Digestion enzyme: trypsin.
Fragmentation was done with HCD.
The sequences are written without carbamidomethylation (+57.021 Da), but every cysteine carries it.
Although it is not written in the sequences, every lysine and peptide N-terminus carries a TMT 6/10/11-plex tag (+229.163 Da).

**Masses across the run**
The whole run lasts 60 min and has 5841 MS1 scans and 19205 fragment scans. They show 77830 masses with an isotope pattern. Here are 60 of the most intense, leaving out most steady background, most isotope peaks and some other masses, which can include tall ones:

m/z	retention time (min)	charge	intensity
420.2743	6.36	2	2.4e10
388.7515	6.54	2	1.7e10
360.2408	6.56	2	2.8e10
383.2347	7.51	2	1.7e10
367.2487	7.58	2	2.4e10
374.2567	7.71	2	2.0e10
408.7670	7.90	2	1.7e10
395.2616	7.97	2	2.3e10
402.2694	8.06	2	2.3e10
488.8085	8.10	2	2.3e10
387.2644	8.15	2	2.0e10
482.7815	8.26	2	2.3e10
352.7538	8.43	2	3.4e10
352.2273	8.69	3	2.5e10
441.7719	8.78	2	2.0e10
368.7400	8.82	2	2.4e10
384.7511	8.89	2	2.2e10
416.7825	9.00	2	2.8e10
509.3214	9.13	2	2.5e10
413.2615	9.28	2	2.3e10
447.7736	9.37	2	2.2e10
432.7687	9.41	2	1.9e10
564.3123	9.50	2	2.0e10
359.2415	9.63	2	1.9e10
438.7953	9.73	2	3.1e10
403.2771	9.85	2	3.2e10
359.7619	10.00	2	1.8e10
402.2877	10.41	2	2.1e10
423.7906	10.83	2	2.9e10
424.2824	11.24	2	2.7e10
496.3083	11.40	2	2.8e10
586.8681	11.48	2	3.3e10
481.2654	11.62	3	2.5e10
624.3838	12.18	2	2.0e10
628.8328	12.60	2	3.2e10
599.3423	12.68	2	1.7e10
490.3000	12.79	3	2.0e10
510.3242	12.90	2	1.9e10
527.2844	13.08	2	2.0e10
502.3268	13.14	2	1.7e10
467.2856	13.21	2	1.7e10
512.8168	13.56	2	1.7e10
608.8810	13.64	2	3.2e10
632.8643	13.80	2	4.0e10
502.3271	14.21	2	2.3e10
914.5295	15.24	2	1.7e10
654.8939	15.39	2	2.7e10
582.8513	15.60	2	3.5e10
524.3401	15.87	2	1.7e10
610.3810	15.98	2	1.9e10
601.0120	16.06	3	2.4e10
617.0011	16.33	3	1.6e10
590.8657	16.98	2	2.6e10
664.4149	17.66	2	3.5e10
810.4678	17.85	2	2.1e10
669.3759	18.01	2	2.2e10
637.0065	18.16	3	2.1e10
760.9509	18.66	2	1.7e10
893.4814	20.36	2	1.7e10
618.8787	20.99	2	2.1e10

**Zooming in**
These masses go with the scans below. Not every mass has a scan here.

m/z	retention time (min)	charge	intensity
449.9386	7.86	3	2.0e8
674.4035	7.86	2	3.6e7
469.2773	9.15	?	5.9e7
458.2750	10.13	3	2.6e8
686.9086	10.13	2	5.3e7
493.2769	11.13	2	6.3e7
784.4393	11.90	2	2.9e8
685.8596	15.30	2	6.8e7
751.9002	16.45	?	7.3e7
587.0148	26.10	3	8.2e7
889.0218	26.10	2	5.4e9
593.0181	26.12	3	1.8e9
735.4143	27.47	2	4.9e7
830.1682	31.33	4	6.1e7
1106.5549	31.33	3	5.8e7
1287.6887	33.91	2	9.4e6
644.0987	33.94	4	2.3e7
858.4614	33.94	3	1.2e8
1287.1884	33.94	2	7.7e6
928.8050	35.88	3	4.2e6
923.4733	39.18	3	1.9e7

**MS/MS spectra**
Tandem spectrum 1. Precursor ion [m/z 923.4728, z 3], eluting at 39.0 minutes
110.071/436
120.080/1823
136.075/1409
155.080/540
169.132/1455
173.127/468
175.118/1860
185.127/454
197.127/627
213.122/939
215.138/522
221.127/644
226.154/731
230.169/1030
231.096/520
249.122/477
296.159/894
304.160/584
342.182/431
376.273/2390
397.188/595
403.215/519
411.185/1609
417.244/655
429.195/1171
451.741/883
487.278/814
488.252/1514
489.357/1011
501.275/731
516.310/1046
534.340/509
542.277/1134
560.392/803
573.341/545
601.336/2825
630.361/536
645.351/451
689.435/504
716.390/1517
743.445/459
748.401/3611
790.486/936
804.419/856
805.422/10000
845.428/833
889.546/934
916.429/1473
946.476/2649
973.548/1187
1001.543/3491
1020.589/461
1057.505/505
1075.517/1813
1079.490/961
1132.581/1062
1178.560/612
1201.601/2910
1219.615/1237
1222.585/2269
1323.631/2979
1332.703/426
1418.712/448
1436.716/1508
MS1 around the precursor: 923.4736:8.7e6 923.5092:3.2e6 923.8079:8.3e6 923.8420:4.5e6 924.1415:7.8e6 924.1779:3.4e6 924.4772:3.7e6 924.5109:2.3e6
Peptide call: EEIFGPVMSILTFETEAEVLER (0.99)
Ion assignments: 120.080 F immonium | 155.080 GP internal | 169.132 PV-CO internal | 175.118 y1 | 197.127 PV internal | 215.138 LT internal | 221.127 TF-CO internal | 230.169 whole tag | 231.096 ET internal | 249.122 TF internal | 304.160 y2 | 417.244 y3 | 429.195 EAEV internal | 488.252 b2 | 516.310 y4 | 573.341 a3 | 601.336 b3 | 645.351 y5 | 716.390 y6 | 748.401 b4 | 805.422 b5 | 845.428 y7 | 946.476 y8 | 973.548 a7 | 1001.543 b7 | 1057.505 y9-H2O | 1075.517 y9 | 1132.581 b8 | 1201.601 b9-H2O | 1219.615 b9 | 1222.585 y10 | 1323.631 y11 | 1332.703 b10 | 1418.712 y12-H2O | 1436.716 y12

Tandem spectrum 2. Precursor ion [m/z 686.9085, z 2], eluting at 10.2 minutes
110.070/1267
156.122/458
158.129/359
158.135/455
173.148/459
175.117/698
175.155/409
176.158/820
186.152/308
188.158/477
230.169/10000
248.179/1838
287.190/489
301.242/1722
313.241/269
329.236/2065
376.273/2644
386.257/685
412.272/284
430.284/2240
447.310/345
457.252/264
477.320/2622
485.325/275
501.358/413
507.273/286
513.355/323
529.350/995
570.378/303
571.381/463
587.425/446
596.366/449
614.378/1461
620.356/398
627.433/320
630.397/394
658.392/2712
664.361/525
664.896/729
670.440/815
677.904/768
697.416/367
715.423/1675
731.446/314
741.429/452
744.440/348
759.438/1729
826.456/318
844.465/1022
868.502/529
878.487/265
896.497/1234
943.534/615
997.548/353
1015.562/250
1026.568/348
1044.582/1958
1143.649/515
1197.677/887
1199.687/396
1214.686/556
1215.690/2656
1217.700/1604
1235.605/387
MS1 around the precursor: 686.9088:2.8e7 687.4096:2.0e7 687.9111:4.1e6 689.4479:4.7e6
Peptide call: VTVETHTK (0.99)
Ion assignments: 110.070 H immonium | 230.169 whole tag | 301.242 a1 | 329.236 b1 | 376.273 y1 | 412.272 b2-H2O | 430.284 b2 | 477.320 y2 | 501.358 a3 | 529.350 b3 | 596.366 y3-H2O | 614.378 y3 | 630.397 a4 | 658.392 b4 | 677.904 prec-H2O++ | 697.416 y4-H2O | 715.423 y4 | 731.446 a5 | 741.429 b5-H2O | 759.438 b5 | 826.456 y5-H2O | 844.465 y5 | 868.502 a6 | 878.487 b6-H2O | 896.497 b6 | 943.534 y6 | 997.548 b7 | 1026.568 y7-H2O | 1044.582 y7

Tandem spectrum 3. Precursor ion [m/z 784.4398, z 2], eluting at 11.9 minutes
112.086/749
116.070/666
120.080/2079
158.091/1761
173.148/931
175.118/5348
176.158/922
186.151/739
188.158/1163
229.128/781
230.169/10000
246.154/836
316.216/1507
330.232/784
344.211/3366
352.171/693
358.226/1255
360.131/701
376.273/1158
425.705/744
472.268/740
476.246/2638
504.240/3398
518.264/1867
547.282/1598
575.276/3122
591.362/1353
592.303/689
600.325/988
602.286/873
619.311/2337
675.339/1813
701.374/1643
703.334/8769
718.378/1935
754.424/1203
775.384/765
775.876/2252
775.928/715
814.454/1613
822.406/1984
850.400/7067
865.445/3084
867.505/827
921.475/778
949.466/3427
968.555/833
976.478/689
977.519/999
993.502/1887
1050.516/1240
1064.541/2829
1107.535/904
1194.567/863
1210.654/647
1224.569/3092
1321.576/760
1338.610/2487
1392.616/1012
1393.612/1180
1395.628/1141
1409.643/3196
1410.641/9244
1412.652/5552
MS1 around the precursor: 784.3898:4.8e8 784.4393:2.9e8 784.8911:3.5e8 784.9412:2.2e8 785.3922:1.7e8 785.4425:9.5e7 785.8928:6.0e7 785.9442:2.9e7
Peptide call: QNQTLYSQK (0.90)
Ion assignments: 230.169 whole tag | 330.232 a1 | 358.226 b1 | 376.273 y1 | 472.268 b2 | 591.362 y3 | 600.325 b3 | 701.374 b4 | 754.424 y4 | 775.928 prec-NH3++ | 814.454 b5 | 867.505 y5 | 968.555 y6 | 977.519 b6 | 1064.541 b7 | 1210.654 y8
Likely co-fragmented peptide: NCAQFVTGSQAR (2+), giving 175.118 y1 | 246.154 y2 | 504.240 b2 | 518.264 y5 | 575.276 b3 | 619.311 y6 | 703.334 b4 | 718.378 y7 | 850.400 b5 | 865.445 y8 | 949.466 b6 | 993.502 y9 | 1050.516 b7 | 1107.535 b8 | 1194.567 b9 | 1224.569 y11

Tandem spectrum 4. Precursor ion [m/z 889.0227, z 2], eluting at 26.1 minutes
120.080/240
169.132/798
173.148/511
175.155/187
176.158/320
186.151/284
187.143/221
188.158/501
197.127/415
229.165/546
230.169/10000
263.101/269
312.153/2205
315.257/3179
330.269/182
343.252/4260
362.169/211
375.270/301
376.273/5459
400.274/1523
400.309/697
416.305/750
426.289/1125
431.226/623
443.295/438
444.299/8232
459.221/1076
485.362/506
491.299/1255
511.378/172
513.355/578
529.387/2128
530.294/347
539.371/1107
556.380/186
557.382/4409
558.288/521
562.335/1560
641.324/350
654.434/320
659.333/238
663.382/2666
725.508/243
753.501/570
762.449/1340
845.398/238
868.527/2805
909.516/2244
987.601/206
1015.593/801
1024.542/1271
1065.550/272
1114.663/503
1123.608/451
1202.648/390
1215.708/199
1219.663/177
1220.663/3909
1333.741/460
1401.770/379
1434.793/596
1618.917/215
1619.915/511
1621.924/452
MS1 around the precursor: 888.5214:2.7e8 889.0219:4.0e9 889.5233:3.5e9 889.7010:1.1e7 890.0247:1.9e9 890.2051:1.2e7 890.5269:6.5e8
Peptide call: ITLPVDFVTADK (0.99)
Ion assignments: 120.080 F immonium | 169.132 PV-CO internal | 197.127 PV internal | 230.169 whole tag | 263.101 DF internal | 312.153 PVD internal | 315.257 a1 | 343.252 b1 | 362.169 VDF internal | 376.273 y1 | 416.305 a2 | 426.289 b2-H2O | 444.299 b2 | 459.221 PVDF internal | 491.299 y2 | 529.387 a3 | 539.371 b3-H2O | 557.382 b3 | 558.288 PVDFV internal | 562.335 y3 | 654.434 b4 | 659.333 PVDFVT internal | 663.382 y4 | 725.508 a5 | 753.501 b5 | 762.449 y5 | 868.527 b6 | 909.516 y6 | 987.601 a7 | 1015.593 b7 | 1024.542 y7 | 1114.663 b8 | 1123.608 y8 | 1202.648 y9-H2O | 1215.708 b9 | 1220.663 y9 | 1333.741 y10 | 1401.770 b11 | 1434.793 y11

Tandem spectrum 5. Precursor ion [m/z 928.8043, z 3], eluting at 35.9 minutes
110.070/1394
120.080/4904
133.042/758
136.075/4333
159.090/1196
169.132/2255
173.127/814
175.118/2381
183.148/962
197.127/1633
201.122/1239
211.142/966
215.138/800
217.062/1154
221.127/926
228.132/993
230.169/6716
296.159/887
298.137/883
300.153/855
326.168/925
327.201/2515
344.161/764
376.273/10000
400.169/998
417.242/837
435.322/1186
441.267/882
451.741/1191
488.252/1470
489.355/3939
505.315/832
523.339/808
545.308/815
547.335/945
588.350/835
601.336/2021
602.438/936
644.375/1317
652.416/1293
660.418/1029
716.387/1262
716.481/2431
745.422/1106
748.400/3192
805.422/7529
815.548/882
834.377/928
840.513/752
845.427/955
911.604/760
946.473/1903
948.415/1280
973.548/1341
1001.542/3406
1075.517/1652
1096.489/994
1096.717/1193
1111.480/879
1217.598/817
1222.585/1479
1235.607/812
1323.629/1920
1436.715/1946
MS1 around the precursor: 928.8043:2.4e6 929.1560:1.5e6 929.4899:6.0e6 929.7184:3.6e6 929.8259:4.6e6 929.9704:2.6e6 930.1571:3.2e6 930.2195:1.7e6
Compared with scan 1, this peptide measures about 15.99 Da heavier. Shared peaks include that scan's y3, y6, y7, y8, y9, y10, y11 and y12. Shifted by that mass: that scan's b9 to 1235.607.
Peptide call: EEIFGPVM(ox)SILTFETEAEVLER (0.99)
Ion assignments: 120.080 F immonium | 175.118 y1 | 230.169 whole tag | 300.153 AEV internal | 344.161 PVM(ox) internal | 417.242 y3 | 488.252 b2 | 601.336 b3 | 716.387 y6 | 748.400 b4 | 805.422 b5 | 845.427 y7 | 946.473 y8 | 973.548 a7 | 1001.542 b7 | 1075.517 y9 | 1217.598 b9-H2O | 1222.585 y10 | 1235.607 b9 | 1323.629 y11 | 1436.715 y12

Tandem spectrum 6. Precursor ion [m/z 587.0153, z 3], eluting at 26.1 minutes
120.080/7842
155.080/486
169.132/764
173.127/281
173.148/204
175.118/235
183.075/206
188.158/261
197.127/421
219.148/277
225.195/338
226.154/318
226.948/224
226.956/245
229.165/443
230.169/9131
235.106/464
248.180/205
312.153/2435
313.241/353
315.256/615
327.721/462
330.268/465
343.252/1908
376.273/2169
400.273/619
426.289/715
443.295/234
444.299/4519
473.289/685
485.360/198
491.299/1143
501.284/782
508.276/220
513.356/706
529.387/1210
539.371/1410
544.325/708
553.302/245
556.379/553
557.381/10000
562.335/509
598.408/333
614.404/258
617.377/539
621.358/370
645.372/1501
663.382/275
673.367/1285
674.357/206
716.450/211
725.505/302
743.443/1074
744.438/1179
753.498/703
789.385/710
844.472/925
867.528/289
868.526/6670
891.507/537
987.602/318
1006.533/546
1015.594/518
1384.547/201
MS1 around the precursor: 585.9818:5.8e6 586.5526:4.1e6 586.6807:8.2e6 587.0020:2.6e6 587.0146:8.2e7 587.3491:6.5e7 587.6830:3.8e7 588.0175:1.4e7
Against scan 4, this peptide measures about 18.01 Da lighter. Recurring here: that scan's b2, b3, b5, b6, b7, y1, y2 and y3. Moved by the same mass: scan 4's y4 to 645.372, y5 to 744.438, y6 to 891.507, y7 to 1006.533.
Peptide call: ITLPVDFVT(-h2o)ADK (0.85)
Ion assignments: 120.080 F immonium | 155.080 T(-h2o)A internal | 169.132 PV-CO internal | 197.127 PV internal | 230.169 whole tag | 312.153 PVD internal | 315.256 a1 | 343.252 b1 | 376.273 y1 | 426.289 b2-H2O | 444.299 b2 | 473.289 y2-H2O | 491.299 y2 | 529.387 a3 | 539.371 b3-H2O | 544.325 y3-H2O | 553.302 y8++ | 557.381 b3 | 562.335 y3 | 645.372 y4 | 725.505 a5 | 744.438 y5 | 753.498 b5 | 868.526 b6 | 891.507 y6 | 987.602 a7 | 1006.533 y7 | 1015.594 b7

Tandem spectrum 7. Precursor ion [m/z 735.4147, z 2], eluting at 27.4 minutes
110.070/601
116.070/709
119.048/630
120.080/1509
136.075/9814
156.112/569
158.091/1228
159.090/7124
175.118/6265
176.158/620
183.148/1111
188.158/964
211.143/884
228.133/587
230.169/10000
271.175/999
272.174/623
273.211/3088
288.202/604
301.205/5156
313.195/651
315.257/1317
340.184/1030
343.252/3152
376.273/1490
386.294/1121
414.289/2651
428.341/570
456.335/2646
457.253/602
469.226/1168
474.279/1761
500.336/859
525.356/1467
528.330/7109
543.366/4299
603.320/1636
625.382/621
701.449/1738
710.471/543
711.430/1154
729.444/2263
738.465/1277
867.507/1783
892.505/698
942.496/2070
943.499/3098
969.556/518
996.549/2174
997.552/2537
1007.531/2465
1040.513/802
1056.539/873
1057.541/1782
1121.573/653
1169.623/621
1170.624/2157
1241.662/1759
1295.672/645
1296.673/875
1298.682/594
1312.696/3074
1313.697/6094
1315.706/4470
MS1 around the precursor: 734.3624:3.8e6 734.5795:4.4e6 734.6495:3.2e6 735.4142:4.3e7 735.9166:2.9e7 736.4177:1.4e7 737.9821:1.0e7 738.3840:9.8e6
Peptide call: ALNPLEEWLR (0.99)
Ion assignments: 158.091 y1-NH3 | 159.090 W immonium | 175.118 y1 | 230.169 whole tag | 271.175 y2-NH3 | 273.211 a1 | 288.202 y2 | 301.205 b1 | 340.184 PLE internal | 386.294 a2 | 414.289 b2 | 457.253 y3-NH3 | 469.226 PLEE internal | 474.279 y3 | 500.336 a3 | 528.330 b3 | 603.320 y4 | 625.382 b4 | 710.471 a5 | 738.465 b5 | 867.507 b6 | 942.496 y7 | 996.549 b7 | 997.552 b7 M+1 | 1056.539 y8 | 1169.623 y9

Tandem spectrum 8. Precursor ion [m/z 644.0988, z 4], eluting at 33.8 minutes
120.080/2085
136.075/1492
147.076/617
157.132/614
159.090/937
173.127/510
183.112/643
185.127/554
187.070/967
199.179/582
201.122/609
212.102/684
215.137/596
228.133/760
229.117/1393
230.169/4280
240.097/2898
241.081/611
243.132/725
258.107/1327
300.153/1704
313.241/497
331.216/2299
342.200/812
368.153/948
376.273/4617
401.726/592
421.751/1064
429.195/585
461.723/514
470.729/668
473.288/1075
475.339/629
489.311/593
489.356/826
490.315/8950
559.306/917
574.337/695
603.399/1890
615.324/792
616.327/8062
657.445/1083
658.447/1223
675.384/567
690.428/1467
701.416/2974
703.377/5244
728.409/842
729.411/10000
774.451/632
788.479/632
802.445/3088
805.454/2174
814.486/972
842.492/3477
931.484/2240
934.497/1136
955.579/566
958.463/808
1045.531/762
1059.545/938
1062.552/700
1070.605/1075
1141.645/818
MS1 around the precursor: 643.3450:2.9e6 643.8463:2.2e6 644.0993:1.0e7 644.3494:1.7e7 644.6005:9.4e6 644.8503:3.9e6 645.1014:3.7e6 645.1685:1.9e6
Peptide call: TPMGIILDALEQQEDSINK (0.99)
Ion assignments: 157.132 AL-CO internal | 173.127 SI-CO internal | 183.112 SI-H2O internal | 185.127 AL internal | 187.070 DA internal | 201.122 SI internal | 215.137 LE-CO internal | 228.133 IN internal | 229.117 LD internal | 230.169 whole tag | 240.097 EQ-H2O internal | 243.132 LE internal | 258.107 EQ internal | 300.153 LDA internal | 331.216 b1 | 342.200 ILD internal | 376.273 y1 | 429.195 DALE internal | 473.288 y2-NH3 | 490.315 y2 | 559.306 b3 | 603.399 y3 | 616.327 b4 | 690.428 y4 | 701.416 a5 | 729.411 b5 | 805.454 y5 | 842.492 b6 | 934.497 y6 | 955.579 b7 | 1045.531 y7-NH3 | 1062.552 y7 | 1070.605 b8 | 1141.645 b9

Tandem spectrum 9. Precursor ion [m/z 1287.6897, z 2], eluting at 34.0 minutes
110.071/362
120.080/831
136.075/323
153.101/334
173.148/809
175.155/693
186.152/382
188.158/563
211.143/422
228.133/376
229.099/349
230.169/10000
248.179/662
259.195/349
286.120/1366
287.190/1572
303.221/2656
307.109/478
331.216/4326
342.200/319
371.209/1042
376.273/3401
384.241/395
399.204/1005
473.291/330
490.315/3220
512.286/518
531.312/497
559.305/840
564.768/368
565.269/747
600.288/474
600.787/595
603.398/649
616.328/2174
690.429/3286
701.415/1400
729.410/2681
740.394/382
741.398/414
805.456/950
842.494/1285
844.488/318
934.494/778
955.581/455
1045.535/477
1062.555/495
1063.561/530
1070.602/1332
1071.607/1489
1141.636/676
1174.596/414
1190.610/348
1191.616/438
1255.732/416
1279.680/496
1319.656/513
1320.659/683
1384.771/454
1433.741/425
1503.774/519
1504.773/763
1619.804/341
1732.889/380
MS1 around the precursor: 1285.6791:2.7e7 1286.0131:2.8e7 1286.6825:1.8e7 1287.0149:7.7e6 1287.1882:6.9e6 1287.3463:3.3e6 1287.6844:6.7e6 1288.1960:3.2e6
Peptide call: TPMGIILDALEQQEDSINK picked at isotope +1 (0.99)
Ion assignments: 228.133 IN internal | 229.099 PM internal | 230.169 whole tag | 286.120 PMG internal | 303.221 a1 | 331.216 b1 | 342.200 ILD internal | 376.273 y1 | 399.204 PMGI internal | 473.291 y2-NH3 | 490.315 y2 | 512.286 PMGII internal | 531.312 a3 | 559.305 b3 | 603.398 y3 | 616.328 b4 | 690.429 y4 | 701.415 a5 | 729.410 b5 | 805.456 y5 | 842.494 b6 | 934.494 y6 | 955.581 b7 | 1045.535 y7-NH3 | 1062.555 y7 | 1063.561 y7 M+1 | 1070.602 b8 | 1071.607 b8 M+1 | 1141.636 b9 | 1190.610 y8 | 1191.616 y8 M+1 | 1319.656 y9 | 1320.659 y9 M+1 | 1503.774 y11 | 1504.773 y11 M+1

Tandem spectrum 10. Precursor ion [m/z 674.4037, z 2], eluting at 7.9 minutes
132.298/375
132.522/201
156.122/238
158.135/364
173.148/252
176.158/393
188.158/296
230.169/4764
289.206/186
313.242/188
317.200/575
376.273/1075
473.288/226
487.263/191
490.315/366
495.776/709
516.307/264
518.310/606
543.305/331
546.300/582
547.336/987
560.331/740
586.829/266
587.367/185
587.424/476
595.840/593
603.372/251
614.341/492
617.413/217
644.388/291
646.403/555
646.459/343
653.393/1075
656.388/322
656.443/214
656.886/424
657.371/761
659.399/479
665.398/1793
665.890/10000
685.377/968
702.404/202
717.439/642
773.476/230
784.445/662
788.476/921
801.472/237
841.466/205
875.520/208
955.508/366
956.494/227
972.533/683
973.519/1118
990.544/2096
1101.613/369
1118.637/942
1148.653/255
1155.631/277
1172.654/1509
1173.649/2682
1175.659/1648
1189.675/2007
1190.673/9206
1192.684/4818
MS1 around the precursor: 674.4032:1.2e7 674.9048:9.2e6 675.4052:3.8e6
Peptide call: SSRAAVGNK (0.99)
Ion assignments: 230.169 whole tag | 289.206 a1 | 317.200 b1 | 376.273 y1 | 473.288 y2-NH3 | 490.315 y2 | 516.307 y8++ | 543.305 b3-NH3 | 547.336 y3 | 560.331 b3 | 614.341 b4-NH3 | 646.403 y4 | 665.398 prec-H2O++ | 665.890 prec-NH3++ | 685.377 b5-NH3 | 702.404 b5 | 717.439 y5 | 773.476 a6 | 784.445 b6-NH3 | 788.476 y6 | 801.472 b6 | 841.466 b7-NH3 | 955.508 b8-NH3 | 972.533 b8

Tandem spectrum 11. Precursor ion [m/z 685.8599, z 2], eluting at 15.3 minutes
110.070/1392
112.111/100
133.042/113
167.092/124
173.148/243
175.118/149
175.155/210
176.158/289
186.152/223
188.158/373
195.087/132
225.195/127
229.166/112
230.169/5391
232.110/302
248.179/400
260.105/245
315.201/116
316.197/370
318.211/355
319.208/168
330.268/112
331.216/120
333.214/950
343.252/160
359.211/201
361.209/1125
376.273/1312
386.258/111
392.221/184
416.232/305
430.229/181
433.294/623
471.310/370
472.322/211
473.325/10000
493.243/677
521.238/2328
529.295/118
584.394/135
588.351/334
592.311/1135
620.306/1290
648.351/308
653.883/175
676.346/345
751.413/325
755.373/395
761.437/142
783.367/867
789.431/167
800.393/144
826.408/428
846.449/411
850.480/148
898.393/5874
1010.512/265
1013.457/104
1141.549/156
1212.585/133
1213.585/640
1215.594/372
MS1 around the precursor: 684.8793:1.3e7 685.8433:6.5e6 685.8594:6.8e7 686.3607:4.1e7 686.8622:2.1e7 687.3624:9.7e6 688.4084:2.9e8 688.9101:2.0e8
Peptide call: MCVYDPK (0.99)
Ion assignments: 133.042 C(cam) immonium | 230.169 whole tag | 232.110 CV-CO internal | 260.105 CV internal | 333.214 a1 | 361.209 b1 | 376.273 y1 | 473.325 y2 | 493.243 a2 | 521.238 b2 | 588.351 y3 | 592.311 a3 | 620.306 b3 | 751.413 y4 | 755.373 a4 | 783.367 b4 | 850.480 y5 | 898.393 b5 | 1010.512 y6

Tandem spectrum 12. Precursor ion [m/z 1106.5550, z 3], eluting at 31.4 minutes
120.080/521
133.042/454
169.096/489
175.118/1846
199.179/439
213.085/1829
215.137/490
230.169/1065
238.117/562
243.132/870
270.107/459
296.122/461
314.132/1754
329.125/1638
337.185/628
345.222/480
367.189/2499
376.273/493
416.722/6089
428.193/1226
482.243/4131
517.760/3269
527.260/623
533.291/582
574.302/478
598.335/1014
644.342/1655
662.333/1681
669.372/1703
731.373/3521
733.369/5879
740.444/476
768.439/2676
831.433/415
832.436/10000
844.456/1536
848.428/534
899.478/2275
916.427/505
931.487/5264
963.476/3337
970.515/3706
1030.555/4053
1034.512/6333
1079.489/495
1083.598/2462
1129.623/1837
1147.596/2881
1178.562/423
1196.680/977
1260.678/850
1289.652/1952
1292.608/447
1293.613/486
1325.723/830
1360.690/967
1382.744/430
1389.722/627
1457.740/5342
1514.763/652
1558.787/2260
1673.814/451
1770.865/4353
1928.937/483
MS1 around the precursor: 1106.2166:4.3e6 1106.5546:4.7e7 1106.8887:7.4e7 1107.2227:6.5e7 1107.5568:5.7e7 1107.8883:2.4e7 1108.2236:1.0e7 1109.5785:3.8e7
Peptide call: M(ox)GVEAVMALLEGTPDTPACVVSLSGNQAVR (0.99)
Ion assignments: 133.042 C(cam) immonium | 169.096 PA internal | 175.118 y1 | 213.085 PD internal | 215.137 LE-CO internal | 230.169 whole tag | 243.132 LE internal | 296.122 TPD-H2O internal | 314.132 TPD internal | 329.125 PAC internal | 345.222 y3 | 428.193 PACV internal | 527.260 PACVV internal | 533.291 b3 | 598.335 b4-CH4SO | 644.342 y6 | 662.333 b4 | 669.372 b5-CH4SO | 731.373 y7 | 733.369 b5 | 768.439 b6-CH4SO | 832.436 b6 | 844.456 y8 | 899.478 b7-CH4SO | 931.487 y9 | 963.476 b7 | 970.515 b8-CH4SO | 1030.555 y10 | 1034.512 b8 | 1083.598 b9-CH4SO | 1129.623 y11 | 1147.596 b9 | 1196.680 b10-CH4SO | 1260.678 b10 | 1289.652 y12 | 1325.723 b11-CH4SO | 1360.690 y13 | 1382.744 b12-CH4SO | 1389.722 b11 | 1457.740 y14 | 1558.787 y15 | 1673.814 y16 | 1770.865 y17 | 1928.937 y19

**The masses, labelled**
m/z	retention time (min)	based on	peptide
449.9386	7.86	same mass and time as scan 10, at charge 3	SSRAAVGNK
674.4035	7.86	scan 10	SSRAAVGNK
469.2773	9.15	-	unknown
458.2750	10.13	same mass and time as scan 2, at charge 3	VTVETHTK
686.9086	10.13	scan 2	VTVETHTK
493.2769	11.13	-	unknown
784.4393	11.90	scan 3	QNQTLYSQK
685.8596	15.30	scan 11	MCVYDPK
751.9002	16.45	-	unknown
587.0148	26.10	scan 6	ITLPVDFVT(-h2o)ADK
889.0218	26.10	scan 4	ITLPVDFVTADK
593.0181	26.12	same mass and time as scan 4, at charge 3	ITLPVDFVTADK
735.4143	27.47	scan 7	ALNPLEEWLR
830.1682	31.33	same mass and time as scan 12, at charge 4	M(ox)GVEAVMALLEGTPDTPACVVSLSGNQAVR
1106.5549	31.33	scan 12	M(ox)GVEAVMALLEGTPDTPACVVSLSGNQAVR
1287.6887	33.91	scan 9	TPMGIILDALEQQEDSINK picked at isotope +1
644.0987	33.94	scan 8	TPMGIILDALEQQEDSINK
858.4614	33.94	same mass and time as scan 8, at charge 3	TPMGIILDALEQQEDSINK
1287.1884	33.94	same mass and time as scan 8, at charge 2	TPMGIILDALEQQEDSINK
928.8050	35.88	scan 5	EEIFGPVM(ox)SILTFETEAEVLER
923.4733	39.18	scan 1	EEIFGPVMSILTFETEAEVLER